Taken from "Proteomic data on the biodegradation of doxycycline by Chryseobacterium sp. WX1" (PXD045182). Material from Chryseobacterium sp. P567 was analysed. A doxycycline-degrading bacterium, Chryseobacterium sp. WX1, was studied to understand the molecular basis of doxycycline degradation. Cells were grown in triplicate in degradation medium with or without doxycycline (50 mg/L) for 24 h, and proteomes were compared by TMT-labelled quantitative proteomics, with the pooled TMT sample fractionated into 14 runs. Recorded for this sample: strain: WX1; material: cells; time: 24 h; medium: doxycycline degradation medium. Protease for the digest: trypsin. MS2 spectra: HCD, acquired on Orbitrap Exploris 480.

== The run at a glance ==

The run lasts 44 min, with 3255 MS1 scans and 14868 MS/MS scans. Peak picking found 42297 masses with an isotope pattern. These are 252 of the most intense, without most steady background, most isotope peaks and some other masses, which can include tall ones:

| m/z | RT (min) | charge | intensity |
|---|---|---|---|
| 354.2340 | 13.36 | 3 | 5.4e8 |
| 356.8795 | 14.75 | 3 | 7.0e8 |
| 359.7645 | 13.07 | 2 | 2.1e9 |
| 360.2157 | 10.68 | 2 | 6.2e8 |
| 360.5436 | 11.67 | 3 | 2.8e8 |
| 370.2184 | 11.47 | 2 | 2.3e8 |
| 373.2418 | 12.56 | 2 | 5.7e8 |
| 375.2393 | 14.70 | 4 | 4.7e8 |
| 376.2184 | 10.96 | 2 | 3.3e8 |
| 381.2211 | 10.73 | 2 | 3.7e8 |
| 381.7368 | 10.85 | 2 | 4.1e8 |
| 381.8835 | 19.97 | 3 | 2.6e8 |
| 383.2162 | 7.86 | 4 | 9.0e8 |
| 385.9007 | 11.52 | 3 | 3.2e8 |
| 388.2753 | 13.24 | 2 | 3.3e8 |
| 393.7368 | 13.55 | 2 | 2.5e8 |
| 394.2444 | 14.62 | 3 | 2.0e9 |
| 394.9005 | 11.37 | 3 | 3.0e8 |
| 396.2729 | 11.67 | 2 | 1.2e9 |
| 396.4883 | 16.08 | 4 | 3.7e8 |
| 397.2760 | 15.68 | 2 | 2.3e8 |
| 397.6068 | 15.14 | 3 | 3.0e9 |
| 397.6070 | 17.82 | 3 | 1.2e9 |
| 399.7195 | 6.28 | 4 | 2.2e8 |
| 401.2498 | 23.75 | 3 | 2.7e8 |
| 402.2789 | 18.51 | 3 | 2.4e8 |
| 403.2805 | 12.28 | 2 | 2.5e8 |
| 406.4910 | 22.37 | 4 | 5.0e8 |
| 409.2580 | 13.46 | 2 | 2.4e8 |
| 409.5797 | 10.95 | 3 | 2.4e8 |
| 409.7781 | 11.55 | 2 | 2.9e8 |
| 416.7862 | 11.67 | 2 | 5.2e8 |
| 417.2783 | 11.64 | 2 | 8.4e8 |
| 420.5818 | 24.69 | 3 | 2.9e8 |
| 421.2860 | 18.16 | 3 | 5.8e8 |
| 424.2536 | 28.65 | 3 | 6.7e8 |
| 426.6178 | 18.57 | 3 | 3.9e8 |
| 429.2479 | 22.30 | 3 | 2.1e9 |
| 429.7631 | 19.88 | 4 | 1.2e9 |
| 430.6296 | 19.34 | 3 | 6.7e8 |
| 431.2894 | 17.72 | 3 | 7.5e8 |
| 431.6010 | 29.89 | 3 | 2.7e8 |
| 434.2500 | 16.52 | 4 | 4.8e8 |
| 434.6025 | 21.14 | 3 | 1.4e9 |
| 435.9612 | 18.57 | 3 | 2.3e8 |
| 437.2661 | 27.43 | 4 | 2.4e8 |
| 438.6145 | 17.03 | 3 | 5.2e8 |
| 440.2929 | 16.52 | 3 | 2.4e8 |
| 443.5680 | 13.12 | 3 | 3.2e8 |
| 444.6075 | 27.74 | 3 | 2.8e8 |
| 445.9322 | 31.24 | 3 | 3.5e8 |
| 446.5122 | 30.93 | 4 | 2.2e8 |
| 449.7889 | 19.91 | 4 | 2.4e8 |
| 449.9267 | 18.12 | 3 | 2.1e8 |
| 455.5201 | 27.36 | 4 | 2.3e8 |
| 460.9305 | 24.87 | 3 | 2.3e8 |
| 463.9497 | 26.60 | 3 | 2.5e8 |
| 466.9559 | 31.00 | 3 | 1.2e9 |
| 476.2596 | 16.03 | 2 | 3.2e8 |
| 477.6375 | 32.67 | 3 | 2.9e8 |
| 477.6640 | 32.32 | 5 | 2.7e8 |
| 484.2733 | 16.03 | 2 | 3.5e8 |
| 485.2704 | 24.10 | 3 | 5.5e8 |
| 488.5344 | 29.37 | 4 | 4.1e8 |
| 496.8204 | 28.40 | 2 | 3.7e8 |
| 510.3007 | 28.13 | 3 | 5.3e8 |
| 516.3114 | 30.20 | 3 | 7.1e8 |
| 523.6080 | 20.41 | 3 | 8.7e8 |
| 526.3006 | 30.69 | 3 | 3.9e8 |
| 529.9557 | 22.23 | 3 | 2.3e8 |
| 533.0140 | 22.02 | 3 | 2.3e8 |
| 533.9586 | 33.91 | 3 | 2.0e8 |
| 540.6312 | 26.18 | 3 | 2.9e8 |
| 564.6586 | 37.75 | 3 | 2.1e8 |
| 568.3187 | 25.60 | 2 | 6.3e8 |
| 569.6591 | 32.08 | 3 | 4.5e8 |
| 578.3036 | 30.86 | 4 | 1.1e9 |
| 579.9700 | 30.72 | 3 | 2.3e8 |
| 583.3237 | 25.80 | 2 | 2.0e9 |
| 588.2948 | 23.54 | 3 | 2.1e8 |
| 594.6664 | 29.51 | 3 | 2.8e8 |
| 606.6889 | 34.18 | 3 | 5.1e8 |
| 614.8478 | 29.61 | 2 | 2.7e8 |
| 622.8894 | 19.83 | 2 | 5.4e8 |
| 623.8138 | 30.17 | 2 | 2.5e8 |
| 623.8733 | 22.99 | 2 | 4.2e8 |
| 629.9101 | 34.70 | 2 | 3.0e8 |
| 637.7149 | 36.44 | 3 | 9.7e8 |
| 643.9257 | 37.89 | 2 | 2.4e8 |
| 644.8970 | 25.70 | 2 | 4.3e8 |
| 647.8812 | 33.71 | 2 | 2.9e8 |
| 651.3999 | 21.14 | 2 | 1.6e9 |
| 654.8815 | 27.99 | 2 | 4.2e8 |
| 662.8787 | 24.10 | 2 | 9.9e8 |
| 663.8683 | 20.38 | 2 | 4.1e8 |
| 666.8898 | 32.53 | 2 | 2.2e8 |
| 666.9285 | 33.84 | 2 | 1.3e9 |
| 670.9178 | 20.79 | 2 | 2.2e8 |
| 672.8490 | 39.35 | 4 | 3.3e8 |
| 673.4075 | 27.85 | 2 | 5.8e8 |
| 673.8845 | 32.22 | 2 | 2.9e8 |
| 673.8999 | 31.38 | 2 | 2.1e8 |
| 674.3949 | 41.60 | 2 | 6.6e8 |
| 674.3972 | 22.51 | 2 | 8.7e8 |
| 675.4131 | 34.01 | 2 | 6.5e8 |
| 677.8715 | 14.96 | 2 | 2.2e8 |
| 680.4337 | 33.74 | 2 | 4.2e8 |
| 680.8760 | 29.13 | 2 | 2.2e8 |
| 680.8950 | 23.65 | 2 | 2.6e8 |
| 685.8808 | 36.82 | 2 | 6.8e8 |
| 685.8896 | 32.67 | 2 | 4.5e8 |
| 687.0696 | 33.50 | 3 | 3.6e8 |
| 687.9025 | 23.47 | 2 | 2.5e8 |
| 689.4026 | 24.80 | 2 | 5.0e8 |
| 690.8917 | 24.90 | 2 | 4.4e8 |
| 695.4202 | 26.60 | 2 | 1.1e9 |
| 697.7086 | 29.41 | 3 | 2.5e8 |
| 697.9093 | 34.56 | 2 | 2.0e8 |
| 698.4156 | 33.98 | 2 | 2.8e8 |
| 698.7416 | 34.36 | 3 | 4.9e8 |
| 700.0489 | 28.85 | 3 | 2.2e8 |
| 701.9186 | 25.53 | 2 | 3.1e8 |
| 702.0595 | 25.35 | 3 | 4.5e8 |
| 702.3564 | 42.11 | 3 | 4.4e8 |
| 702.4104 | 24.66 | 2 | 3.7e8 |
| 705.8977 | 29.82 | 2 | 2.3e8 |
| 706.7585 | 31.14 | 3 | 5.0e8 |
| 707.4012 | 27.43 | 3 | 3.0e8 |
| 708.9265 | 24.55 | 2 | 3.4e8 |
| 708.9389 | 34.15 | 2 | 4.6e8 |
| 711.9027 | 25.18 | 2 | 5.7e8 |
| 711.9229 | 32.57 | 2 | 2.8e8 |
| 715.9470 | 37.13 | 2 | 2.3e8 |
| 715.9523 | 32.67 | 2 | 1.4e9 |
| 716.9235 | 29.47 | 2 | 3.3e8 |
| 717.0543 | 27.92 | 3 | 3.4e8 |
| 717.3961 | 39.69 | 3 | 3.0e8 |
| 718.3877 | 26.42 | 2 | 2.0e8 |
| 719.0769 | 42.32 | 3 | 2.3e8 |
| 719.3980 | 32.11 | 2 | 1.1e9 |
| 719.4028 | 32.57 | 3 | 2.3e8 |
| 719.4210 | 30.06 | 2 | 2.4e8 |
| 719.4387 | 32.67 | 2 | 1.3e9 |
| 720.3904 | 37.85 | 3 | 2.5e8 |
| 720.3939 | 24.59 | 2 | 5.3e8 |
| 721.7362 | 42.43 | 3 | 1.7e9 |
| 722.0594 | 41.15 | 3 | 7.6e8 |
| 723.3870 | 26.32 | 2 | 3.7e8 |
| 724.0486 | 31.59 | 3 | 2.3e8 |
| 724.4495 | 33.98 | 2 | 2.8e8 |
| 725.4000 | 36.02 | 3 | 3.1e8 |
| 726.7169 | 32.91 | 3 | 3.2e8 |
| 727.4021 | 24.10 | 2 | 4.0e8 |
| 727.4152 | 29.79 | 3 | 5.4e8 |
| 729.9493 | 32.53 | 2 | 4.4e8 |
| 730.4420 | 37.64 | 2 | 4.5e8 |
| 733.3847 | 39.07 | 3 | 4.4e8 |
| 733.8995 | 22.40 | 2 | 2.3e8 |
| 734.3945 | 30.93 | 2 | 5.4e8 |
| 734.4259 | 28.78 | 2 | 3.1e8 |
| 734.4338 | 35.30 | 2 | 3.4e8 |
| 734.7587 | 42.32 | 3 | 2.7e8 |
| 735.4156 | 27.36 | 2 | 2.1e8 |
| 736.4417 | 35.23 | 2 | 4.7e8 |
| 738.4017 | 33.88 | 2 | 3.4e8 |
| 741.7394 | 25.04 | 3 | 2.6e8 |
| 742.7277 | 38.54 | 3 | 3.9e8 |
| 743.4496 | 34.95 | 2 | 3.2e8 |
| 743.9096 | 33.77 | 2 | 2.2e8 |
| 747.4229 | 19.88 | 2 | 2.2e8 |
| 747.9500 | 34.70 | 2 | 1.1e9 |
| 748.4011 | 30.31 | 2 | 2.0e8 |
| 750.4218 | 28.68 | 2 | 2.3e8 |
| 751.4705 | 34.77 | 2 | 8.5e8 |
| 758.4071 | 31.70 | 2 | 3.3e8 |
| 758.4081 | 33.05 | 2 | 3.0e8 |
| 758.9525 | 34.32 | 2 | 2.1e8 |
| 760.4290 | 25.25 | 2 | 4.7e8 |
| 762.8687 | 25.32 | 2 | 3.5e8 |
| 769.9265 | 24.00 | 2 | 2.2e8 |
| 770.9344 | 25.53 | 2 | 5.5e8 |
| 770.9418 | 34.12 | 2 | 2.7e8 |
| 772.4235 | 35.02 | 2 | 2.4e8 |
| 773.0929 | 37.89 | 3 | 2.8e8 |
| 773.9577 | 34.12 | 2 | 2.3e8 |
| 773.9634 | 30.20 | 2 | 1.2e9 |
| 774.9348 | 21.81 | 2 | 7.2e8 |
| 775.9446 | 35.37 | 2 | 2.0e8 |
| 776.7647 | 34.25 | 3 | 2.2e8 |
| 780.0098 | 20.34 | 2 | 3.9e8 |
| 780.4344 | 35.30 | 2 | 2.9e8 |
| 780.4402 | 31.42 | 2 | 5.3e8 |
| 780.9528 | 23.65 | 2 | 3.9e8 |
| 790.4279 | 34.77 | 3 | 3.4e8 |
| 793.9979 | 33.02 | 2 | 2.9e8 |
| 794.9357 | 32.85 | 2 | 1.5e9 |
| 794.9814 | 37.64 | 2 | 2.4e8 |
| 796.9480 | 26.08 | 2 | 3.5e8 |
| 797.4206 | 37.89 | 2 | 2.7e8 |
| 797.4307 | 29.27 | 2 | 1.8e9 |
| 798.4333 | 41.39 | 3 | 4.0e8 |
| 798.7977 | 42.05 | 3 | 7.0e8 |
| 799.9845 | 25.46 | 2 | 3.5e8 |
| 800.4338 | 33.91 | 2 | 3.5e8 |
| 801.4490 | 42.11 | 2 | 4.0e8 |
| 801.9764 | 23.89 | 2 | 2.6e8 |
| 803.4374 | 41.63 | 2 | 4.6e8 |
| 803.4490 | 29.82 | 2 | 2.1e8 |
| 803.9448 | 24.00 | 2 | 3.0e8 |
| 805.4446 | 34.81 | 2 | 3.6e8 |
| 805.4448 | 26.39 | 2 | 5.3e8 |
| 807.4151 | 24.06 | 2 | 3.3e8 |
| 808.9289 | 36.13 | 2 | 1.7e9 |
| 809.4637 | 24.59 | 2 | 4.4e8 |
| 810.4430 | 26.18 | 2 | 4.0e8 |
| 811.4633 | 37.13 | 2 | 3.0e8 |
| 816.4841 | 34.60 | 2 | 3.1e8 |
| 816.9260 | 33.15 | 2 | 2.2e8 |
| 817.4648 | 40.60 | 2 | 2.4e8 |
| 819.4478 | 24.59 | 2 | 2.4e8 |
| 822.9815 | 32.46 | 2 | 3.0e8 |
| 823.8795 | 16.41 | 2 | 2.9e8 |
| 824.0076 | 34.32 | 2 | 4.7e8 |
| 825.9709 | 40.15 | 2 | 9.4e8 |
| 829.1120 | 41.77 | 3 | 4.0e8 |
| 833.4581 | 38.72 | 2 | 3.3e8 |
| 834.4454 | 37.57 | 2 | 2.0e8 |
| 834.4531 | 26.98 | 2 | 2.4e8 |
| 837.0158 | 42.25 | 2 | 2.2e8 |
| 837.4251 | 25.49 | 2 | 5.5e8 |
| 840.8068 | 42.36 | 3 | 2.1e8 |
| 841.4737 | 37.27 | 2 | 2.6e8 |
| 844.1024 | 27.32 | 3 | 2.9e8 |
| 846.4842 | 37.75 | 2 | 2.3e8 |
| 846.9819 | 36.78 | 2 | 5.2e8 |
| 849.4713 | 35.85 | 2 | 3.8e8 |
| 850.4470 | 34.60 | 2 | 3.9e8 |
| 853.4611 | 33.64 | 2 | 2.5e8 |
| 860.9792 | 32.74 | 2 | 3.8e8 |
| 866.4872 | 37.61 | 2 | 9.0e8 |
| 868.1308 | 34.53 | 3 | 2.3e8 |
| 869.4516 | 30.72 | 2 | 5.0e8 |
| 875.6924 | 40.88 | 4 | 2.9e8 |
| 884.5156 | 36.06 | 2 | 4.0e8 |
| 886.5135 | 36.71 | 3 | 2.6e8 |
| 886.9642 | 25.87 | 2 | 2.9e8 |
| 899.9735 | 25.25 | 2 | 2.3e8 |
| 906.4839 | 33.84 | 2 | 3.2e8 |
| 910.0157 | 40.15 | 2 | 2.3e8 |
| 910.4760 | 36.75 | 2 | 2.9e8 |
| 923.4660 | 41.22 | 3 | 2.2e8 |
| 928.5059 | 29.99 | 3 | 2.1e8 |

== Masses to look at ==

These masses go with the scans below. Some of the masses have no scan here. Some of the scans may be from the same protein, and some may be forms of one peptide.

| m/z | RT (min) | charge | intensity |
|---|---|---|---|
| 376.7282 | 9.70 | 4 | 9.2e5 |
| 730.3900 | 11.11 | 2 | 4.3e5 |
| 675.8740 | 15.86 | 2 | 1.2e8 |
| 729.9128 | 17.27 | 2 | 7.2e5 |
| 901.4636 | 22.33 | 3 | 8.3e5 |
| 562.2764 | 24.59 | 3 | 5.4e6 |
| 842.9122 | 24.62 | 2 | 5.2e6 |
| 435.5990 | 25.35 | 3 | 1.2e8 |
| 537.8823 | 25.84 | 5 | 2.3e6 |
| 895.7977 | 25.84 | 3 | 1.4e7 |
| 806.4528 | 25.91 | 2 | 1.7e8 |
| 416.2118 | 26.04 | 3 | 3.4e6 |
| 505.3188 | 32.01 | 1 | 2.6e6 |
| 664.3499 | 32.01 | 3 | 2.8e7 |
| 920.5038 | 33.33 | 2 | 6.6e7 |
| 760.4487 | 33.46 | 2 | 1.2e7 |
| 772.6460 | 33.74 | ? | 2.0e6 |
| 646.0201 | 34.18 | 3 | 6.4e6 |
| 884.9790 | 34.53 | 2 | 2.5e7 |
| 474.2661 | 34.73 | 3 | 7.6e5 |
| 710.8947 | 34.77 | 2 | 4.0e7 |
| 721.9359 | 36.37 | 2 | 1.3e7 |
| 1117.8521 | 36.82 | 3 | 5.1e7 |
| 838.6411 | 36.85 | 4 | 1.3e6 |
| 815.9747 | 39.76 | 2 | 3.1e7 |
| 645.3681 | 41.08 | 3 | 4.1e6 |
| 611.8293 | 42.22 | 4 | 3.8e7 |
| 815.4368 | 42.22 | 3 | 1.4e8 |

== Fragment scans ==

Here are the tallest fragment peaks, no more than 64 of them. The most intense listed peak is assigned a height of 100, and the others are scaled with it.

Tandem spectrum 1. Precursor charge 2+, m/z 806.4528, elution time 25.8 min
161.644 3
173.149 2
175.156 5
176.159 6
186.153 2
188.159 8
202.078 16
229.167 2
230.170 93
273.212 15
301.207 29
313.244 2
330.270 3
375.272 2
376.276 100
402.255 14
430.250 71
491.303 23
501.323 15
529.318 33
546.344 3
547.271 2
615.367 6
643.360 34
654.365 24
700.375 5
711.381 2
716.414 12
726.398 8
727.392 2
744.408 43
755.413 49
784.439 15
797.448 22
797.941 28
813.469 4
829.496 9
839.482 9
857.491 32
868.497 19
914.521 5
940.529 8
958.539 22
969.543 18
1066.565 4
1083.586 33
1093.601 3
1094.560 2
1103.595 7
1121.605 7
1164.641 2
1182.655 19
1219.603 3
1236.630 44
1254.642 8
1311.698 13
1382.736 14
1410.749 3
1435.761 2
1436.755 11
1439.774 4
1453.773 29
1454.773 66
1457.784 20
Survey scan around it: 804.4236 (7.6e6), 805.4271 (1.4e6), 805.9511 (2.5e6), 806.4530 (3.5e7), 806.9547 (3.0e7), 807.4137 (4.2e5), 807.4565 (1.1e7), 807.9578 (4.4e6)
Best candidate: (tmt)-AEVNTITYDK(tmt)
Assignment confidence: 99%
Identified fragments: 230.170 = cleaved tag | 273.212 = a1 | 301.207 = b1 | 376.276 = y1 | 402.255 = a2 | 430.250 = b2 | 491.303 = y2 | 501.323 = a3 | 529.318 = b3 | 615.367 = a4 | 643.360 = b4 | 654.365 = y3 | 716.414 = a5 | 726.398 = b5-H2O | 744.408 = b5 | 755.413 = y4 | 797.448 = precursor-H2O²⁺ | 797.941 = precursor-NH3²⁺ | 829.496 = a6 | 839.482 = b6-H2O | 857.491 = b6 | 868.497 = y5 | 940.529 = b7-H2O | 958.539 = b7 | 969.543 = y6 | 1066.565 = y7-NH3 | 1083.586 = y7 | 1093.601 = a8 | 1103.595 = b8-H2O | 1121.605 = b8 | 1164.641 = y8-H2O | 1182.655 = y8 | 1219.603 = b9-NH3 | 1236.630 = b9 | 1311.698 = y9

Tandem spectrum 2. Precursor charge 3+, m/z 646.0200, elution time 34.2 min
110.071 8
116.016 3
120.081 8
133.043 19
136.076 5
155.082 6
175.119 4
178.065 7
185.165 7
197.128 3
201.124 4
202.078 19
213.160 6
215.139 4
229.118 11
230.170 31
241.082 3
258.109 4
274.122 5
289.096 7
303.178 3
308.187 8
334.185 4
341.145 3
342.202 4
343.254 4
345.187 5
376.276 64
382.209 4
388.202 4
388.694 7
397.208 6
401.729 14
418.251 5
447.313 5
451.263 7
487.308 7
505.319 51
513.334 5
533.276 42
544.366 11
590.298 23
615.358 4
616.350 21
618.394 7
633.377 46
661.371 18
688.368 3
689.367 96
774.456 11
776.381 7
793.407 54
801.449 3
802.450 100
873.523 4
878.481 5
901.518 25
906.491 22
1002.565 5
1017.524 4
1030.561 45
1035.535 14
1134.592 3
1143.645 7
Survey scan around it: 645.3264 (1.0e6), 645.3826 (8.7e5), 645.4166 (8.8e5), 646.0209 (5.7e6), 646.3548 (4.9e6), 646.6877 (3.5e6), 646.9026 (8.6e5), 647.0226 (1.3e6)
Best candidate: (tmt)-STN(deam)GVLVELC(cam)QEK(tmt)
Assignment confidence: 99%
Identified fragments: 133.043 = imm. C(cam) | 185.165 = internal VL-CO | 201.124 = internal VE-CO | 213.160 = internal VL | 229.118 = internal VE | 230.170 = cleaved tag | 258.109 = internal QE | 274.122 = internal LC(cam) | 289.096 = internal C(cam)Q | 308.187 = y3-H2O²⁺ | 342.202 = internal LVE | 376.276 = y1 | 388.202 = y4-H2O²⁺ | 388.694 = y4-NH3²⁺ | 397.208 = y4²⁺ | 418.251 = b2 | 487.308 = y2-H2O | 505.319 = y2 | 533.276 = b3 | 590.298 = b4 | 616.350 = y3-NH3 | 633.377 = y3 | 661.371 = a5 | 689.367 = b5 | 774.456 = a6 | 776.381 = y4-NH3 | 793.407 = y4 | 802.450 = b6 | 873.523 = a7 | 901.518 = b7 | 906.491 = y5 | 1002.565 = a8 | 1017.524 = y6-H2O | 1030.561 = b8 | 1035.535 = y6 | 1143.645 = b9

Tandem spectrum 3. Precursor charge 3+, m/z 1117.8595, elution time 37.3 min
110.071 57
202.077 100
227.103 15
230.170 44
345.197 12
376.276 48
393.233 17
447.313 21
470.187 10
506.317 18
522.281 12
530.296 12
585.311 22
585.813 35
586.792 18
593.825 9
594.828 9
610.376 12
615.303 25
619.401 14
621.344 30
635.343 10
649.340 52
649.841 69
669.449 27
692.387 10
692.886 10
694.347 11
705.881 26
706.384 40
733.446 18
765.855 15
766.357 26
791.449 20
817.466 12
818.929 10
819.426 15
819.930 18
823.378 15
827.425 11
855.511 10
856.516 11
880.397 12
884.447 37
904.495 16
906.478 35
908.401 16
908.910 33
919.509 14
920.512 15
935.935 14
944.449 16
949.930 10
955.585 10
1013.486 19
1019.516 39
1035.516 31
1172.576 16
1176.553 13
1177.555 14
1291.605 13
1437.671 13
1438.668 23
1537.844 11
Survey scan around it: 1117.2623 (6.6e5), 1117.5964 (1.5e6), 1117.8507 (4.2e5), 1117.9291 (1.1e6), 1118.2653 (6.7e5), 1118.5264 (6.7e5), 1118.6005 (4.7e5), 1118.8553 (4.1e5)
Best candidate: (tmt)-YLIGDDEHGWDNNGVFNYEGGC(cam)YAK(tmt)
Assignment confidence: 90%
Identified fragments: 110.071 = imm. H | 230.170 = cleaved tag | 376.276 = y1 | 393.233 = b1 | 447.313 = y2 | 506.317 = b2 | 586.792 = b8²⁺ | 610.376 = y3 | 615.303 = b9²⁺ | 619.401 = b3 | 765.855 = b11²⁺ | 766.357 = b11²⁺+i | 791.449 = b5 | 827.425 = y5 | 884.447 = y6 | 906.478 = b6 | 908.401 = b14²⁺ | 908.910 = b14²⁺+i | 1013.486 = y7 | 1035.516 = b7 | 1172.576 = b8 | 1176.553 = y8 | 1177.555 = y8+i | 1437.671 = y10

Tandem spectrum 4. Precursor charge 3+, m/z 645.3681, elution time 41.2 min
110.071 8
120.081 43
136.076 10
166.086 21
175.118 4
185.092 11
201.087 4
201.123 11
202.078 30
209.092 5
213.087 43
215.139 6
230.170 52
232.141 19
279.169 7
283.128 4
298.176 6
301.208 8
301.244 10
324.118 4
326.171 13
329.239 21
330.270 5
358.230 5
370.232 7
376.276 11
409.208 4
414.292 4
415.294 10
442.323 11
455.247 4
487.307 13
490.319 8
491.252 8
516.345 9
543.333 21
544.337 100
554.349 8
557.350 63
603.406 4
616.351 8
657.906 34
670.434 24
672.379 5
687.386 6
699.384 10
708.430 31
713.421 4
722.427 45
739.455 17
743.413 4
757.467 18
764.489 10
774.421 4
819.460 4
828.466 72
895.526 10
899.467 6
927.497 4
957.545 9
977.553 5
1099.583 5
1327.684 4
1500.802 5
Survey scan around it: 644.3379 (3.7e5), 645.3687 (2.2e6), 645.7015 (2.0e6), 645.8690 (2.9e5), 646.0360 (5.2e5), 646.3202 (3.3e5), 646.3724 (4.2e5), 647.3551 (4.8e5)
Best candidate: (tmt)-VIDLSAEK(tmt)EPDIF
Assignment confidence: 99%
Identified fragments: 120.081 = imm. F | 166.086 = y1 | 185.092 = internal PD-CO | 201.087 = internal AE | 201.123 = internal LS | 213.087 = internal PD | 230.170 = cleaved tag | 279.169 = y2 | 301.244 = a1 | 326.171 = internal PDI | 329.239 = b1 | 442.323 = b2 | 487.307 = internal EK(tmt) | 491.252 = y4 | 557.350 = b3 | 616.351 = internal EK(tmt)E | 657.906 = b8²⁺ | 670.434 = b4 | 687.386 = internal AEK(tmt)E | 699.384 = internal K(tmt)EPD | 713.421 = b9-H2O²⁺ | 722.427 = b9²⁺ | 739.455 = b5-H2O | 757.467 = b5 | 819.460 = b11-H2O²⁺ | 828.466 = b11²⁺ | 957.545 = b7 | 977.553 = y6

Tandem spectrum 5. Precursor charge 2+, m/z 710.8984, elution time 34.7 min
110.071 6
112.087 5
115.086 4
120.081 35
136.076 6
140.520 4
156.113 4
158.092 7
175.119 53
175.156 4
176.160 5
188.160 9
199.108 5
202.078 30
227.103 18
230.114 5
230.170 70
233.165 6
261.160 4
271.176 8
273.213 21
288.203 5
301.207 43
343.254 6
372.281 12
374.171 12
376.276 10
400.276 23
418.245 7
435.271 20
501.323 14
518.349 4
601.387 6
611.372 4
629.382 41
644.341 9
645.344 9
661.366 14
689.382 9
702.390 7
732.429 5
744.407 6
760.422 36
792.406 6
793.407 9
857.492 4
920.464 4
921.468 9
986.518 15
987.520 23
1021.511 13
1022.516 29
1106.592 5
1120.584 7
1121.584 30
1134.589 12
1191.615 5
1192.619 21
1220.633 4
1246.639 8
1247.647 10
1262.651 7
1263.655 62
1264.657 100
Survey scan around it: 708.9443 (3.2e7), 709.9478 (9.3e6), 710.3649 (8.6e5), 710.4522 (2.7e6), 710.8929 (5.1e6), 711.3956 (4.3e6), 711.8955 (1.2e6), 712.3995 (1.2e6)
Best candidate: (tmt)-AVTQMPEFLR
Assignment confidence: 90%
Identified fragments: 112.087 = imm. R-NH3 | 120.081 = imm. F | 158.092 = y1-NH3 | 175.119 = y1 | 199.108 = internal PE-CO | 227.103 = internal PE | 230.114 = internal TQ | 230.170 = cleaved tag | 233.165 = internal FL-CO | 261.160 = internal FL | 271.176 = y2-NH3 | 273.213 = a1 | 288.203 = y2 | 301.207 = b1 | 372.281 = a2 | 374.171 = internal PEF | 400.276 = b2 | 418.245 = y3-NH3 | 435.271 = y3 | 501.323 = b3 | 601.387 = a4 | 611.372 = b4-H2O | 629.382 = b4 | 644.341 = y5-NH3 | 661.366 = y5 | 732.429 = a5 | 760.422 = b5 | 792.406 = y6 | 920.464 = y7 | 986.518 = b7 | 1021.511 = y8 | 1120.584 = y9

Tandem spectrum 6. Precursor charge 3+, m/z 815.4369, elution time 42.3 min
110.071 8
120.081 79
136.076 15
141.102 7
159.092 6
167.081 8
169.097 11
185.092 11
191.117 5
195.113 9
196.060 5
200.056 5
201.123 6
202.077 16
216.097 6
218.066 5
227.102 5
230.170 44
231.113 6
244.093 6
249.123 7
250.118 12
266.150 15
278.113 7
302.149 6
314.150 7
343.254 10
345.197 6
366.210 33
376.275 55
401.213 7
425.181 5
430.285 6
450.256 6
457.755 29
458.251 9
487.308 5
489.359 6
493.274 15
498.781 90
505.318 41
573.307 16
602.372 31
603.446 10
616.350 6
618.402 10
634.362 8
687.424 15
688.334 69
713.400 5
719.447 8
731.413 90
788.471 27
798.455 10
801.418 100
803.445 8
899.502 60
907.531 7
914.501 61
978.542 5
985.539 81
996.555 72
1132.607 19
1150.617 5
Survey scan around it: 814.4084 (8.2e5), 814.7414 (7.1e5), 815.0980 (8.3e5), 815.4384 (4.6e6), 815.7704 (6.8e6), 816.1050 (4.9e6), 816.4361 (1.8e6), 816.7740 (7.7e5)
Best candidate: (tmt)-DIDDILAFTTNPPAPEEK(tmt)
Assignment confidence: 99%
Identified fragments: 120.081 = imm. F | 141.102 = internal PA-CO | 169.097 = internal PA | 195.113 = internal PP | 216.097 = internal TN | 227.102 = internal PE | 230.170 = cleaved tag | 231.113 = internal FT-H2O | 249.123 = internal FT | 266.150 = internal PPA | 345.197 = b1 | 366.210 = y4²⁺ | 376.275 = y1 | 430.285 = a2 | 450.256 = y6²⁺ | 487.308 = y2-H2O | 498.781 = y7²⁺ | 505.318 = y2 | 573.307 = b3 | 616.350 = y3-H2O | 634.362 = y3 | 688.334 = b4 | 713.400 = y4-H2O | 731.413 = y4 | 801.418 = b5 | 899.502 = y6 | 914.501 = b6 | 978.542 = y7-H2O | 985.539 = b7 | 996.555 = y7 | 1132.607 = b8

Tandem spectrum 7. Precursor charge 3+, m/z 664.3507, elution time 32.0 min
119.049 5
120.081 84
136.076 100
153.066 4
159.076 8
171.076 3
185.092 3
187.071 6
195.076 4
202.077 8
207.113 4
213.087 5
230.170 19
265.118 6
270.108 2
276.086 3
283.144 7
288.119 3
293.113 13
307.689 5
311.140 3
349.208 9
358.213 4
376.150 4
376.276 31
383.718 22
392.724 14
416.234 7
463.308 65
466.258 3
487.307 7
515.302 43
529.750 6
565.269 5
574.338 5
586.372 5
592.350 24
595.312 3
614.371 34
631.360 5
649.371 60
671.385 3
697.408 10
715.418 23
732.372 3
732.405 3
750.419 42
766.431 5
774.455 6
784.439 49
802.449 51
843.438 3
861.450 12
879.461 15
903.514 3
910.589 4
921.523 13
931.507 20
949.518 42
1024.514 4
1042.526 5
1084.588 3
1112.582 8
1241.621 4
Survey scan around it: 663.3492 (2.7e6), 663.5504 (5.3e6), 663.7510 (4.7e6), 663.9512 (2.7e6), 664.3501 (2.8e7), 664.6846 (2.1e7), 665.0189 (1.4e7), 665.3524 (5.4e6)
Best candidate: (tmt)-EGVVTSFYETGESK(tmt)
Assignment confidence: 99%
Identified fragments: 120.081 = imm. F | 136.076 = imm. Y | 159.076 = internal TG | 187.071 = internal GE | 230.170 = cleaved tag | 265.118 = internal YE-CO | 270.108 = internal ETG-H2O | 283.144 = internal FY-CO | 288.119 = internal ETG | 293.113 = internal YE | 311.140 = internal FY | 376.276 = y1 | 416.234 = b2 | 463.308 = y2 | 487.307 = a3 | 515.302 = b3 | 574.338 = y3-H2O | 586.372 = a4 | 592.350 = y3 | 614.371 = b4 | 631.360 = y4-H2O | 649.371 = y4 | 697.408 = b5-H2O | 715.418 = b5 | 732.405 = y5-H2O | 750.419 = y5 | 774.455 = a6 | 784.439 = b6-H2O | 802.449 = b6 | 861.450 = y6-H2O | 879.461 = y6 | 921.523 = a7 | 931.507 = b7-H2O | 949.518 = b7 | 1024.514 = y7-H2O | 1042.526 = y7 | 1084.588 = a8 | 1112.582 = b8 | 1241.621 = b9

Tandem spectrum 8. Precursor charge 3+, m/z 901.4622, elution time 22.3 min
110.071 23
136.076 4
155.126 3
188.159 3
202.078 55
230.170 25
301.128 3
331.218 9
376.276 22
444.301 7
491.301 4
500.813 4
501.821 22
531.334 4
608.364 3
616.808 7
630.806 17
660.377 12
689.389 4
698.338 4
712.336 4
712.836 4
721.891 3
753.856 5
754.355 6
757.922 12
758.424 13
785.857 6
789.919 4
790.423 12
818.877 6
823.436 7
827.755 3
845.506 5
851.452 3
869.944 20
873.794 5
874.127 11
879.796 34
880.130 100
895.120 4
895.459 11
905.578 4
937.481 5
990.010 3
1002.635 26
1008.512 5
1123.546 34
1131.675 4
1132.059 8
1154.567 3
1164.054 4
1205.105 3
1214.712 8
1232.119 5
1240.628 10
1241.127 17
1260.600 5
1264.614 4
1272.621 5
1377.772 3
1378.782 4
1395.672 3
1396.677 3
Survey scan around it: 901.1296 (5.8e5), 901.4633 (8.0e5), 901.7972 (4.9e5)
Best candidate: (tmt)-TISEYNADHYM(ox)EPGK(tmt)DK(tmt) with an M+1 precursor
Assignment confidence: 99%
Identified fragments: 110.071 = imm. H | 136.076 = imm. Y | 230.170 = cleaved tag | 331.218 = b1 | 376.276 = y1 | 444.301 = b2 | 491.301 = y2 | 501.821 = y5²⁺ | 531.334 = b3 | 630.806 = b9²⁺ | 660.377 = b4 | 712.336 = b10²⁺ | 712.836 = b10²⁺+i | 757.922 = y9-CH4SO²⁺ | 758.424 = y9-CH4SO²⁺+i | 785.857 = b11²⁺ | 789.919 = y9²⁺ | 790.423 = y9²⁺+i | 823.436 = b5 | 879.796 = precursor-CH4SO³⁺ | 880.130 = precursor-CH4SO³⁺+i | 895.120 = precursor-H2O³⁺ | 895.459 = precursor-NH3³⁺ | 905.578 = y4 | 937.481 = b6 | 1002.635 = y5 | 1008.512 = b7 | 1123.546 = b8 | 1131.675 = y6 | 1214.712 = y7-CH4SO | 1260.600 = b9 | 1377.772 = y8-CH4SO | 1378.782 = y8-CH4SO+i

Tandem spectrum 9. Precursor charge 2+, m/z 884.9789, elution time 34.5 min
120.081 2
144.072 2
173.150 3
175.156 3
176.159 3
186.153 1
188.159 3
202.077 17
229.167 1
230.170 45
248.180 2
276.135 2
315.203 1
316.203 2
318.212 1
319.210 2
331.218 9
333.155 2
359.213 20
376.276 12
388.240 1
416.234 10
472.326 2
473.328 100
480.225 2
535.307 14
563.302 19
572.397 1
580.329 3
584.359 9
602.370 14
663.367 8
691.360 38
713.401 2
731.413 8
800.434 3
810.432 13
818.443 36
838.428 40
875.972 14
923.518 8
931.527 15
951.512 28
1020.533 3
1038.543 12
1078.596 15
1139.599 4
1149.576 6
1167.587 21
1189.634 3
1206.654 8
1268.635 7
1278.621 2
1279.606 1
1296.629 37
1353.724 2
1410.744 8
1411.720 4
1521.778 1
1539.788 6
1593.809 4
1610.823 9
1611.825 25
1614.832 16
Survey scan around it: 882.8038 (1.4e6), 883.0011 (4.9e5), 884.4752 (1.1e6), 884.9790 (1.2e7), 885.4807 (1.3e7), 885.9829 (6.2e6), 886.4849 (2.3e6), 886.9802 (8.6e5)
Best candidate: (tmt)-EGFQFISEEPK(tmt)
Assignment confidence: 99%
Identified fragments: 120.081 = imm. F | 230.170 = cleaved tag | 276.135 = internal FQ | 331.218 = a1 | 333.155 = internal GFQ | 359.213 = b1 | 376.276 = y1 | 388.240 = a2 | 416.234 = b2 | 473.328 = y2 | 480.225 = internal GFQF | 535.307 = a3 | 563.302 = b3 | 584.359 = y3-H2O | 602.370 = y3 | 663.367 = a4 | 691.360 = b4 | 713.401 = y4-H2O | 731.413 = y4 | 800.434 = y5-H2O | 810.432 = a5 | 818.443 = y5 | 838.428 = b5 | 875.972 = precursor-H2O²⁺ | 923.518 = a6 | 931.527 = y6 | 951.512 = b6 | 1020.533 = b7-H2O | 1038.543 = b7 | 1078.596 = y7 | 1139.599 = a8 | 1149.576 = b8-H2O | 1167.587 = b8 | 1189.634 = y8-NH3 | 1206.654 = y8 | 1268.635 = a9 | 1278.621 = b9-H2O | 1279.606 = b9-NH3 | 1296.629 = b9 | 1353.724 = y9 | 1410.744 = y10

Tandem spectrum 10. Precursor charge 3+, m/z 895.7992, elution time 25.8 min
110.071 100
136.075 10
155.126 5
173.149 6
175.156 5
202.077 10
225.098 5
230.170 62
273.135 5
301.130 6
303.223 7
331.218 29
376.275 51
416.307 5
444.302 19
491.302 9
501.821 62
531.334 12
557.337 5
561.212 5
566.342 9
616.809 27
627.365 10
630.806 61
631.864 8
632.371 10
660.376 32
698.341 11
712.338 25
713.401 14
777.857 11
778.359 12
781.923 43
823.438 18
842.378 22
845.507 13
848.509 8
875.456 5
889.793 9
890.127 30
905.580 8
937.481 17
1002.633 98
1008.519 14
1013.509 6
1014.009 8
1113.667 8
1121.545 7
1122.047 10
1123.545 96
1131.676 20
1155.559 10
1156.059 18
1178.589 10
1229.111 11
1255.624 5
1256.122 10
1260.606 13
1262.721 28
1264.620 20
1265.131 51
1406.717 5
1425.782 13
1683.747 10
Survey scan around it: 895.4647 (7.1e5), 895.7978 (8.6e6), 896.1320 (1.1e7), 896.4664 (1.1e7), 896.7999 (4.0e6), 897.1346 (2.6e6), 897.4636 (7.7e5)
Best candidate: (tmt)-TISEYNADHYMEPGK(tmt)DK(tmt)
Assignment confidence: 99%
Identified fragments: 110.071 = imm. H | 136.075 = imm. Y | 230.170 = cleaved tag | 273.135 = internal HY-CO | 301.130 = internal HY | 303.223 = a1 | 331.218 = b1 | 376.275 = y1 | 416.307 = a2 | 444.302 = b2 | 491.302 = y2 | 501.821 = y5²⁺ | 531.334 = b3 | 557.337 = y6-H2O²⁺ | 561.212 = internal HYME | 566.342 = y6²⁺ | 627.365 = internal PGK(tmt)D | 630.806 = b9²⁺ | 631.864 = y7²⁺ | 660.376 = b4 | 712.338 = b10²⁺ | 777.857 = b11²⁺ | 778.359 = b11²⁺+i | 781.923 = y9²⁺ | 823.438 = b5 | 842.378 = b12²⁺ | 889.793 = precursor-H2O³⁺ | 890.127 = precursor-NH3³⁺ | 905.580 = y4 | 937.481 = b6 | 1002.633 = y5 | 1008.519 = b7 | 1013.509 = y13²⁺ | 1014.009 = y13²⁺+i | 1113.667 = y6-H2O | 1121.545 = y15²⁺ | 1122.047 = y15²⁺+i | 1123.545 = b8 | 1131.676 = y6 | 1155.559 = b16²⁺ | 1156.059 = b16²⁺+i | 1260.606 = b9 | 1262.721 = y7 | 1425.782 = y8 | 1683.747 = b12

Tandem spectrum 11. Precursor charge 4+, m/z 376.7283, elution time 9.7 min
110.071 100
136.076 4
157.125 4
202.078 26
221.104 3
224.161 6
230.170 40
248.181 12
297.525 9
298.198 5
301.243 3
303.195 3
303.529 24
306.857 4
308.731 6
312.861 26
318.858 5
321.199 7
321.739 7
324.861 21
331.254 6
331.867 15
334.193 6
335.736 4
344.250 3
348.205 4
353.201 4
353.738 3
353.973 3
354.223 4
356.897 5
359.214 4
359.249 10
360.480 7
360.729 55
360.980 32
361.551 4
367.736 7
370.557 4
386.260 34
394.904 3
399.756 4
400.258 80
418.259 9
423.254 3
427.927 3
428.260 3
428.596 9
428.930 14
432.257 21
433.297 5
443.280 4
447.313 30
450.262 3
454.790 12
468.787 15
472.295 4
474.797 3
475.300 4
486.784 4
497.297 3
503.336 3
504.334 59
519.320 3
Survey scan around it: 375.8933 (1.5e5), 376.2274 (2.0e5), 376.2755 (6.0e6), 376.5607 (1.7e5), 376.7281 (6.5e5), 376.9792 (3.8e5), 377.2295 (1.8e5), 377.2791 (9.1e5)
Best candidate: (tmt)-M(ox)K(tmt)EHGAK(tmt)
Assignment confidence: 90%
Identified fragments: 110.071 = imm. H | 224.161 = y2²⁺ | 230.170 = cleaved tag | 321.199 = y4²⁺ | 334.193 = b4³⁺ | 353.201 = b5³⁺ | 359.249 = y1-NH3 | 360.729 = precursor-CH4SO⁴⁺ | 360.980 = precursor-CH4SO⁴⁺+i | 367.736 = b2²⁺ | 423.254 = b3-H2O²⁺ | 432.257 = b3²⁺ | 447.313 = y2 | 504.334 = y3

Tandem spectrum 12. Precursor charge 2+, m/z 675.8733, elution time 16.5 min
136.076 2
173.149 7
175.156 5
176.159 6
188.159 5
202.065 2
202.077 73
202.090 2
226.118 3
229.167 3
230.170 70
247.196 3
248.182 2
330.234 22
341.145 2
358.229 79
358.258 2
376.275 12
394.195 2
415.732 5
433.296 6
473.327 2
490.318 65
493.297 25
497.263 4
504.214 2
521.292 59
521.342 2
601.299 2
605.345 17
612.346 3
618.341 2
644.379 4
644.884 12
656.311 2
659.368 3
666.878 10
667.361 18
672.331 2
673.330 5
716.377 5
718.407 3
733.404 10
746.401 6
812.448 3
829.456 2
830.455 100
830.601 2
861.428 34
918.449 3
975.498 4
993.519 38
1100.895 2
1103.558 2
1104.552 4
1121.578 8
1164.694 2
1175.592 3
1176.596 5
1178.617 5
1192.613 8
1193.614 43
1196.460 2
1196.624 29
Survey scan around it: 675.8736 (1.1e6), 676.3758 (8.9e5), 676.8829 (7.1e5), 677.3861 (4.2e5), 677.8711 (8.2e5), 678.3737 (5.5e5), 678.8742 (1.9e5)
Best candidate: (tmt)-QYPQDGGK(tmt)
Assignment confidence: 99%
Identified fragments: 136.076 = imm. Y | 226.118 = internal PQ | 230.170 = cleaved tag | 330.234 = a1 | 341.145 = internal PQD | 358.229 = b1 | 376.275 = y1 | 415.732 = y6²⁺ | 433.296 = y2 | 490.318 = y3 | 493.297 = a2 | 497.263 = y7²⁺ | 521.292 = b2 | 605.345 = y4 | 618.341 = b3 | 667.361 = precursor-NH3²⁺ | 716.377 = y5-NH3 | 718.407 = a4 | 733.404 = y5 | 746.401 = b4 | 812.448 = y6-H2O | 830.455 = y6 | 861.428 = b5 | 918.449 = b6 | 993.519 = y7

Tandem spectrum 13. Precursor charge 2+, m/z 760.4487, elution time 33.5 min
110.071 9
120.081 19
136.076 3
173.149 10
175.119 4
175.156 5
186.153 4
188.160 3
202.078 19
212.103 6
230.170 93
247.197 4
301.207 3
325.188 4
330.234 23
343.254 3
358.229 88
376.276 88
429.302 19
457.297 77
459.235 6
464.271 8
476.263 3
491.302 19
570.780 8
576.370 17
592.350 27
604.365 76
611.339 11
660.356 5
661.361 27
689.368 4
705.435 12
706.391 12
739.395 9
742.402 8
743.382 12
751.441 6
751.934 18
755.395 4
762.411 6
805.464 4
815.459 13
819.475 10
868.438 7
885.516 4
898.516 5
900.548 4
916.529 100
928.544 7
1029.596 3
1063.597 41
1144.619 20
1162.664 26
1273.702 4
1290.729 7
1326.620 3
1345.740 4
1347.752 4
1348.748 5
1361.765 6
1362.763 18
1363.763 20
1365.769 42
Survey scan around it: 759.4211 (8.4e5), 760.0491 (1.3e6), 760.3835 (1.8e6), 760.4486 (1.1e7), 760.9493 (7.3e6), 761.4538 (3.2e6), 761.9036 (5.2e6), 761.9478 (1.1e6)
Best candidate: (tmt)-QVFPNLTDK(tmt)
Assignment confidence: 99%
Identified fragments: 120.081 = imm. F | 212.103 = internal PN | 230.170 = cleaved tag | 325.188 = internal PNL | 330.234 = a1 | 358.229 = b1 | 376.276 = y1 | 429.302 = a2 | 457.297 = b2 | 491.302 = y2 | 576.370 = a3 | 592.350 = y3 | 604.365 = b3 | 705.435 = y4 | 751.441 = precursor-H2O²⁺ | 751.934 = precursor-NH3²⁺ | 815.459 = b5 | 819.475 = y5 | 898.516 = y6-H2O | 900.548 = a6 | 916.529 = y6 | 928.544 = b6 | 1029.596 = b7 | 1063.597 = y7 | 1144.619 = b8 | 1162.664 = y8

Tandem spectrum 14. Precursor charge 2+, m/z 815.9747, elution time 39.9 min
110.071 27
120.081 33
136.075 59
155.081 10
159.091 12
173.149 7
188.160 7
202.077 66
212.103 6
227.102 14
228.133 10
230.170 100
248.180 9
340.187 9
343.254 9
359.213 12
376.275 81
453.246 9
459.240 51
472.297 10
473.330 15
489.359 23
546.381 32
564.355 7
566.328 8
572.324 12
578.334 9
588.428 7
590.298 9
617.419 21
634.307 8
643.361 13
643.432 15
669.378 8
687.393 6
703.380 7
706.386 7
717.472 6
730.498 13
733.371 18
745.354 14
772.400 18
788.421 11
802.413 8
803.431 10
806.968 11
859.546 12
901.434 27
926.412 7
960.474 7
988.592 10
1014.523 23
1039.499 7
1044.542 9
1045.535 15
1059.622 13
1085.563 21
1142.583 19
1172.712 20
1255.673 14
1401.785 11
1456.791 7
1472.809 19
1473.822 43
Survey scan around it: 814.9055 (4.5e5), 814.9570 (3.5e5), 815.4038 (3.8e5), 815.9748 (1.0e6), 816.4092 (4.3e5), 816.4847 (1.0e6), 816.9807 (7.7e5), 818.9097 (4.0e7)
Best candidate: (tmt)-GGDLAEELAGLK(tmt)
Assignment confidence: 50%
Next best: (tmt)-GGDLAEELAGIK(tmt) 50%
Identified fragments (best match): 230.170 = cleaved tag | 376.275 = y1 | 459.240 = b3 | 489.359 = y2 | 546.381 = y3 | 572.324 = b4 | 617.419 = y4 | 643.361 = b5 | 730.498 = y5 | 772.400 = b6 | 806.968 = precursor-H2O²⁺ | 859.546 = y6 | 988.592 = y7 | 1014.523 = b8 | 1059.622 = y8 | 1085.563 = b9 | 1142.583 = b10 | 1172.712 = y9 | 1255.673 = b11

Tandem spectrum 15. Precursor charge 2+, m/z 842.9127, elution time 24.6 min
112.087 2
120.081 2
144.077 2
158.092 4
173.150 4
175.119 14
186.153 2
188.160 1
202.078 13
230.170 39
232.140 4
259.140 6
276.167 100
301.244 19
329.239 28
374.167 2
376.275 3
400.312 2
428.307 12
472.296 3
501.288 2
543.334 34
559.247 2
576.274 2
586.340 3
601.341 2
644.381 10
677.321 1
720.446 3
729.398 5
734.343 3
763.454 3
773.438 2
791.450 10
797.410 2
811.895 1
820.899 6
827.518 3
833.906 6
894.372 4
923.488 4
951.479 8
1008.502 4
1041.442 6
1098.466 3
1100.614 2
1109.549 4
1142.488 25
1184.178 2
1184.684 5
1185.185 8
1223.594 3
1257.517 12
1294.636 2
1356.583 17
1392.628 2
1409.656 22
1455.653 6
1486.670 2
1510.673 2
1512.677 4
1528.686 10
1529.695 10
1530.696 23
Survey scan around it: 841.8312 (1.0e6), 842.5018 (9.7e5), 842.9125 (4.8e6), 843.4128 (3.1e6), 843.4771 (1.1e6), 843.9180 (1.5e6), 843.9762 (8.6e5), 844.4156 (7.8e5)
Best candidate: (tmt)-VVDTFC(cam)GTNADTR
Assignment confidence: 99%
Identified fragments: 112.087 = imm. R-NH3 | 120.081 = imm. F | 158.092 = y1-NH3 | 175.119 = y1 | 230.170 = cleaved tag | 259.140 = y2-NH3 | 276.167 = y2 | 301.244 = a1 | 329.239 = b1 | 374.167 = y3-NH3 | 400.312 = a2 | 428.307 = b2 | 543.334 = b3 | 559.247 = y5-NH3 | 576.274 = y5 | 644.381 = b4 | 677.321 = y6 | 734.343 = y7 | 763.454 = a5 | 773.438 = b5-H2O | 791.450 = b5 | 833.906 = precursor-H2O²⁺ | 894.372 = y8 | 923.488 = a6 | 951.479 = b6 | 1008.502 = b7 | 1041.442 = y9 | 1109.549 = b8 | 1142.488 = y10 | 1223.594 = b9 | 1257.517 = y11 | 1294.636 = b10 | 1356.583 = y12 | 1392.628 = b11-NH3 | 1409.656 = b11

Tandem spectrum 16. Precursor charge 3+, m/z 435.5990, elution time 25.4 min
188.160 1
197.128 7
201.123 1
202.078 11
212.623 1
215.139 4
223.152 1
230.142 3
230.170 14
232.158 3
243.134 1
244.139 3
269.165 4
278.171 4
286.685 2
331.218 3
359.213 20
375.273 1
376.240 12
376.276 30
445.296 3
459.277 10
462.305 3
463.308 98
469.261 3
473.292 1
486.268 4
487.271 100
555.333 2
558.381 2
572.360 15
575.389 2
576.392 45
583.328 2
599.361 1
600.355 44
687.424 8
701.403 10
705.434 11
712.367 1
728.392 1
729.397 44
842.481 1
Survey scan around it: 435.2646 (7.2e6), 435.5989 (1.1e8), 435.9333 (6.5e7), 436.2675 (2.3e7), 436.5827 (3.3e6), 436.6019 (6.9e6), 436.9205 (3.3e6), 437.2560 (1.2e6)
Best candidate: (tmt)-EQIEISK(tmt)
Assignment confidence: 99%
Identified fragments: 201.123 = internal IS | 215.139 = internal IE-CO | 223.152 = y2-H2O²⁺ | 230.170 = cleaved tag | 232.158 = y2²⁺ | 243.134 = internal IE | 331.218 = a1 | 359.213 = b1 | 376.276 = y1 | 445.296 = y2-H2O | 459.277 = a2 | 463.308 = y2 | 469.261 = b2-H2O | 487.271 = b2 | 558.381 = y3-H2O | 572.360 = a3 | 576.392 = y3 | 583.328 = b3-NH3 | 600.355 = b3 | 687.424 = y4-H2O | 701.403 = a4 | 705.434 = y4 | 712.367 = b4-NH3 | 729.397 = b4 | 842.481 = b5

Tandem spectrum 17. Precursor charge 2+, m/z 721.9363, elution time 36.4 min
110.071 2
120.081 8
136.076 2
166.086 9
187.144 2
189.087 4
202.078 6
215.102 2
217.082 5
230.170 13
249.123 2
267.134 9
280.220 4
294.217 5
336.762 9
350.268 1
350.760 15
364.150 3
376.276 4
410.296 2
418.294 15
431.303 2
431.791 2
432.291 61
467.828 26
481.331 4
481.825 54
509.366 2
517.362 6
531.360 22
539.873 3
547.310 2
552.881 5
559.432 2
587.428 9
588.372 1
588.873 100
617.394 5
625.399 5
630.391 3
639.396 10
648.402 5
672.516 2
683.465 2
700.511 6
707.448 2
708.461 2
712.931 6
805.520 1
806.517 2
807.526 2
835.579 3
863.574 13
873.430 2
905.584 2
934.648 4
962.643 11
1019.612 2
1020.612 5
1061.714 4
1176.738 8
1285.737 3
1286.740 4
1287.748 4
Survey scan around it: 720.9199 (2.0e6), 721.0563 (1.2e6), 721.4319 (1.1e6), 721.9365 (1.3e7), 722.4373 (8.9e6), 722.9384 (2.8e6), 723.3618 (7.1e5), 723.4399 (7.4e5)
Best candidate: (tmt)-K(tmt)IYVVDTF
Assignment confidence: 99%
Identified fragments: 120.081 = imm. F | 136.076 = imm. Y | 166.086 = y1 | 189.087 = internal DT-CO | 215.102 = internal VD | 217.082 = internal DT | 230.170 = cleaved tag | 249.123 = y2-H2O | 267.134 = y2 | 364.150 = y3-H2O | 481.825 = b4²⁺ | 531.360 = b5²⁺ | 559.432 = a1 | 587.428 = b1 | 588.873 = b6²⁺ | 630.391 = b7-H2O²⁺ | 639.396 = b7²⁺ | 672.516 = a2 | 700.511 = b2 | 712.931 = precursor-H2O²⁺ | 835.579 = a3 | 863.574 = b3 | 934.648 = a4 | 962.643 = b4 | 1061.714 = b5 | 1176.738 = b6

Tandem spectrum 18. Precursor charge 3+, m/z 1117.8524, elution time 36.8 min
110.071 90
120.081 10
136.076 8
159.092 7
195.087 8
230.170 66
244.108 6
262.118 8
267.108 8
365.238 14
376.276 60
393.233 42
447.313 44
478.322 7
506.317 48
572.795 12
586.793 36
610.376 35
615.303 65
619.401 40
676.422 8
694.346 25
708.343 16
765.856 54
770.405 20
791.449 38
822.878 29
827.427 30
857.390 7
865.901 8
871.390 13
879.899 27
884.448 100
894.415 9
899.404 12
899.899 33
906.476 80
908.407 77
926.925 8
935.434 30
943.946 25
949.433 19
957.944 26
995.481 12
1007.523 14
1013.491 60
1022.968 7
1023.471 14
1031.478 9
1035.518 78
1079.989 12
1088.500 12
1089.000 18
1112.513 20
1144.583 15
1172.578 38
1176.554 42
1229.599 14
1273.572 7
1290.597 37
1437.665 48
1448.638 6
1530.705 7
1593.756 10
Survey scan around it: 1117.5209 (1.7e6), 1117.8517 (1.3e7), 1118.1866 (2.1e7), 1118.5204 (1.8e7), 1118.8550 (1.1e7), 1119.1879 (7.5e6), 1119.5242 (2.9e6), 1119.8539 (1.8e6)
The same precursor as scan 3. Recurring here: that scan's y1, y2, y3, y5, y6, y7, y8 and y10.
Best candidate: (tmt)-YLIGDDEHGWDNNGVFNYEGGC(cam)YAK(tmt)
Assignment confidence: 99%
Identified fragments: 110.071 = imm. H | 120.081 = imm. F | 136.076 = imm. Y | 159.092 = imm. W | 195.087 = internal HG | 230.170 = cleaved tag | 244.108 = internal GW | 262.118 = internal FN | 267.108 = internal EH | 365.238 = a1 | 376.276 = y1 | 393.233 = b1 | 447.313 = y2 | 478.322 = a2 | 506.317 = b2 | 586.793 = b8²⁺ | 610.376 = y3 | 615.303 = b9²⁺ | 619.401 = b3 | 676.422 = b4 | 708.343 = b10²⁺ | 765.856 = b11²⁺ | 770.405 = y4 | 791.449 = b5 | 822.878 = b12²⁺ | 827.427 = y5 | 871.390 = b13-NH3²⁺ | 879.899 = b13²⁺ | 884.448 = y6 | 899.404 = b14-H2O²⁺ | 899.899 = b14-NH3²⁺ | 906.476 = b6 | 908.407 = b14²⁺ | 949.433 = b15-NH3²⁺ | 957.944 = b15²⁺ | 995.481 = y7-H2O | 1007.523 = a7 | 1013.491 = y7 | 1022.968 = b16-NH3²⁺ | 1023.471 = b16-NH3²⁺+i | 1031.478 = b16²⁺ | 1035.518 = b7 | 1079.989 = b17-NH3²⁺ | 1088.500 = b17²⁺ | 1089.000 = b17²⁺+i | 1144.583 = a8 | 1172.578 = b8 | 1176.554 = y8 | 1229.599 = b9 | 1273.572 = y9-NH3 | 1290.597 = y9 | 1437.665 = y10 | 1530.705 = b11 | 1593.756 = y12

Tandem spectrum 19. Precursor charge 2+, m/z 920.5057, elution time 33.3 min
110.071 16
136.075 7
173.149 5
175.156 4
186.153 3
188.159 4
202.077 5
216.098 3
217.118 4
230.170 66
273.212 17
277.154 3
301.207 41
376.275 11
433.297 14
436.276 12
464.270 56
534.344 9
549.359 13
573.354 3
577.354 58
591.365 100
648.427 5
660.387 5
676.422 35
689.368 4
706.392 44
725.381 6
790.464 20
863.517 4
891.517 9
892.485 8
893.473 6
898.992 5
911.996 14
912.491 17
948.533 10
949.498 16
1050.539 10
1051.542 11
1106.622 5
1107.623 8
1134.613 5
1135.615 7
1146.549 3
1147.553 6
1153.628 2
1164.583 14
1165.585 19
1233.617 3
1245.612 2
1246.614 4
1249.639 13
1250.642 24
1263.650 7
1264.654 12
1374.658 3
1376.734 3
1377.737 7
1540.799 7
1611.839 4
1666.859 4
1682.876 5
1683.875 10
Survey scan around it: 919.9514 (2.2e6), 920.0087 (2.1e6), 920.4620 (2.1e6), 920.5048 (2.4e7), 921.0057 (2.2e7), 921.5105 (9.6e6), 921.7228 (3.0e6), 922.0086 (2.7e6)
Best candidate: (tmt)-AYLVNTGWN(deam)GTGK(tmt)
Assignment confidence: 99%
Identified fragments: 136.075 = imm. Y | 216.098 = internal NT | 230.170 = cleaved tag | 273.212 = a1 | 277.154 = internal YL | 301.207 = b1 | 376.275 = y1 | 433.297 = y2 | 436.276 = a2 | 464.270 = b2 | 534.344 = y3 | 549.359 = a3 | 573.354 = y4-H2O | 577.354 = b3 | 591.365 = y4 | 648.427 = a4 | 676.422 = b4 | 689.368 = y5-NH3 | 706.392 = y5 | 790.464 = b5 | 863.517 = a6 | 891.517 = b6 | 911.996 = precursor-NH3²⁺ | 912.491 = precursor-NH3²⁺+i | 948.533 = b7 | 949.498 = y7 | 1050.539 = y8 | 1051.542 = y8+i | 1106.622 = a8 | 1134.613 = b8 | 1135.615 = b8+i | 1147.553 = y9-NH3 | 1164.583 = y9 | 1165.585 = y9+i | 1246.614 = y10-NH3 | 1249.639 = b9 | 1263.650 = y10 | 1376.734 = y11

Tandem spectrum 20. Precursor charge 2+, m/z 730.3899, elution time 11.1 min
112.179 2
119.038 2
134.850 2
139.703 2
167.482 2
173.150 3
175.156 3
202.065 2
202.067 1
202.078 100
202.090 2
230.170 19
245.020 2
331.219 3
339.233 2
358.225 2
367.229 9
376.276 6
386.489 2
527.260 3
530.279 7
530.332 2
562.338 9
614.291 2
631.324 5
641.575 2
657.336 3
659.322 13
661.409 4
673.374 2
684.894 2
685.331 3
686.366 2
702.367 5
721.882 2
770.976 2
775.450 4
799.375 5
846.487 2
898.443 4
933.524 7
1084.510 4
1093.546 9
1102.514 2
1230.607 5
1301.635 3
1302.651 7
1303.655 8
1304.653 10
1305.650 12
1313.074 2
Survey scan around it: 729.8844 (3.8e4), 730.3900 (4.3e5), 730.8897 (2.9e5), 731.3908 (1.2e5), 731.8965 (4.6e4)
Best candidate: (tmt)-HC(cam)SANVGEK(tmt)
Assignment confidence: 99%
Identified fragments: 230.170 = cleaved tag | 339.233 = a1 | 367.229 = b1 | 376.276 = y1 | 527.260 = b2 | 562.338 = y3 | 614.291 = b3 | 657.336 = a4 | 661.409 = y4 | 685.331 = b4 | 721.882 = precursor-NH3²⁺ | 775.450 = y5 | 799.375 = b5 | 846.487 = y6 | 898.443 = b6 | 933.524 = y7 | 1084.510 = b8 | 1093.546 = y8

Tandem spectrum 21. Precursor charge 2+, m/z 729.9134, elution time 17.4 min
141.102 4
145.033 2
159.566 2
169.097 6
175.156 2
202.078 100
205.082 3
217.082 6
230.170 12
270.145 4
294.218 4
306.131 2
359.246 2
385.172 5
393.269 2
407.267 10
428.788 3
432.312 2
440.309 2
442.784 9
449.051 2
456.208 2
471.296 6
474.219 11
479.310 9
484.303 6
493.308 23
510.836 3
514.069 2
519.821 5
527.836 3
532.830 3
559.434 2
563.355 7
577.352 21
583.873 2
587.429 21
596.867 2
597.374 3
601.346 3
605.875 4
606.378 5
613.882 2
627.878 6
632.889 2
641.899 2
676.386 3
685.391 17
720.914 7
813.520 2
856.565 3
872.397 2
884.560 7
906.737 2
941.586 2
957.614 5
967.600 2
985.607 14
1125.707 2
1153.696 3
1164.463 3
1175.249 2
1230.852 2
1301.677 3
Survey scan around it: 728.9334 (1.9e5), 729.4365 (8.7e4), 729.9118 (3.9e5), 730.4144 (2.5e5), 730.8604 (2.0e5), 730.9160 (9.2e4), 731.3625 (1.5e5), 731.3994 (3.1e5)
Best candidate: (tmt)-K(tmt)PEATPATDA
Assignment confidence: 99%
Identified fragments: 205.082 = y2 | 230.170 = cleaved tag | 270.145 = internal ATP | 306.131 = y3 | 385.172 = internal PATD | 456.208 = y5-H2O | 474.219 = y5 | 484.303 = b5-H2O²⁺ | 493.308 = b5²⁺ | 532.830 = b6-H2O²⁺ | 559.434 = a1 | 577.352 = b7²⁺ | 587.429 = b1 | 627.878 = b8²⁺ | 676.386 = b9-H2O²⁺ | 685.391 = b9²⁺ | 720.914 = precursor-H2O²⁺ | 813.520 = b3 | 856.565 = a4 | 872.397 = y9 | 884.560 = b4 | 957.614 = a5 | 967.600 = b5-H2O | 985.607 = b5 | 1125.707 = a7 | 1153.696 = b7

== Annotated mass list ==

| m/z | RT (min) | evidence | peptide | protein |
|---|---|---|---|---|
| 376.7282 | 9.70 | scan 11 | (tmt)-M(ox)K(tmt)EHGAK(tmt) | pckA |
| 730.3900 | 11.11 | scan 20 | (tmt)-HC(cam)SANVGEK(tmt) | pckA |
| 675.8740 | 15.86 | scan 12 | (tmt)-QYPQDGGK(tmt) | C-type cytochrome (A0A411DRN9) |
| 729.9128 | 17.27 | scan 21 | (tmt)-K(tmt)PEATPATDA | C-type cytochrome (A0A411DRN9) |
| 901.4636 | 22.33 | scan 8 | (tmt)-TISEYNADHYM(ox)EPGK(tmt)DK(tmt) with an M+1 precursor | C-type cytochrome (A0A411DRN9) |
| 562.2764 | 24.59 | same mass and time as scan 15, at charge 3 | (tmt)-VVDTFC(cam)GTNADTR | pckA |
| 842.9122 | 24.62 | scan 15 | (tmt)-VVDTFC(cam)GTNADTR | pckA |
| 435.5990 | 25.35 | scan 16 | (tmt)-EQIEISK(tmt) | DNA-directed RNA polymerase subunit omega (A0A1Z3W5T2) |
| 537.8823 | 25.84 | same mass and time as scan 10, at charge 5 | (tmt)-TISEYNADHYMEPGK(tmt)DK(tmt) | C-type cytochrome (A0A411DRN9) |
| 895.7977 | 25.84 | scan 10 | (tmt)-TISEYNADHYMEPGK(tmt)DK(tmt) | C-type cytochrome (A0A411DRN9) |
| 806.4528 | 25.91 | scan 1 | (tmt)-AEVNTITYDK(tmt) | DNA-directed RNA polymerase subunit omega (A0A1Z3W5T2) |
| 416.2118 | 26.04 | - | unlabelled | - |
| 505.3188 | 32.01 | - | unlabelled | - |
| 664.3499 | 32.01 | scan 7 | (tmt)-EGVVTSFYETGESK(tmt) | mce |
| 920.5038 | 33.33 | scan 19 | (tmt)-AYLVNTGWN(deam)GTGK(tmt) | pckA |
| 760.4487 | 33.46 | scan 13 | (tmt)-QVFPNLTDK(tmt) | C-type cytochrome (A0A411DRN9) |
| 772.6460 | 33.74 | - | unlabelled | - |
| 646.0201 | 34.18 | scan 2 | (tmt)-STN(deam)GVLVELC(cam)QEK(tmt) | mce |
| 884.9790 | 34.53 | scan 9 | (tmt)-EGFQFISEEPK(tmt) | mce |
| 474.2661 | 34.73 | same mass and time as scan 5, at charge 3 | (tmt)-AVTQMPEFLR | rsmG |
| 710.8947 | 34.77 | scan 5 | (tmt)-AVTQMPEFLR | rsmG |
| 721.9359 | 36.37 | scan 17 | (tmt)-K(tmt)IYVVDTF | pckA |
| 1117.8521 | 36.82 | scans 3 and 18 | (tmt)-YLIGDDEHGWDNNGVFNYEGGC(cam)YAK(tmt) | pckA |
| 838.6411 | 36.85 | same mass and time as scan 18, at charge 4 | (tmt)-YLIGDDEHGWDNNGVFNYEGGC(cam)YAK(tmt) | pckA |
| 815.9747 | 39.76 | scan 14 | (tmt)-GGDLAEELAGLK(tmt) (I or L uncertain) | rsmG |
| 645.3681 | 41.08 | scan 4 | (tmt)-VIDLSAEK(tmt)EPDIF | pckA |
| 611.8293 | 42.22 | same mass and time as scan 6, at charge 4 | (tmt)-DIDDILAFTTNPPAPEEK(tmt) | C-type cytochrome (A0A411DRN9) |
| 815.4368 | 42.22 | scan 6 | (tmt)-DIDDILAFTTNPPAPEEK(tmt) | C-type cytochrome (A0A411DRN9) |

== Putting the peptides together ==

- Scans 1 and 16: 2 peptides of DNA-directed RNA polymerase subunit omega (EG352_14050, A0A1Z3W5T2, Chryseobacterium indologenes). These scans cover residues 8-17 and 71-77 of its 107 residues.
- Scans 2, 7 and 9: 3 peptides of Methylmalonyl-CoA epimerase (mce, A0A411DPK9, Chryseobacterium indologenes). These scans cover residues 37-50, 94-104 and 119-131 of its 132 residues.
- Scans 3, 4, 11, 15, 17, 18, 19 and 20: 7 peptides of Phosphoenolpyruvate carboxykinase (ATP) (pckA, A0A411DR61, Chryseobacterium indologenes). These scans cover residues 111-126, 227-235, 259-296 and 422-441 of its 538 residues.
- Scans 5 and 14: 2 peptides of Ribosomal RNA small subunit methyltransferase G (rsmG, A0A411DT92, Chryseobacterium indologenes). These scans cover residues 138-147 and 170-181 of its 211 residues.
- Scans 6, 8, 10, 12, 13 and 21: 5 peptides of C-type cytochrome (EU348_18220, A0A411DRN9, Chryseobacterium indologenes). These scans cover residues 107-143, 285-301 and 429-436 of its 452 residues.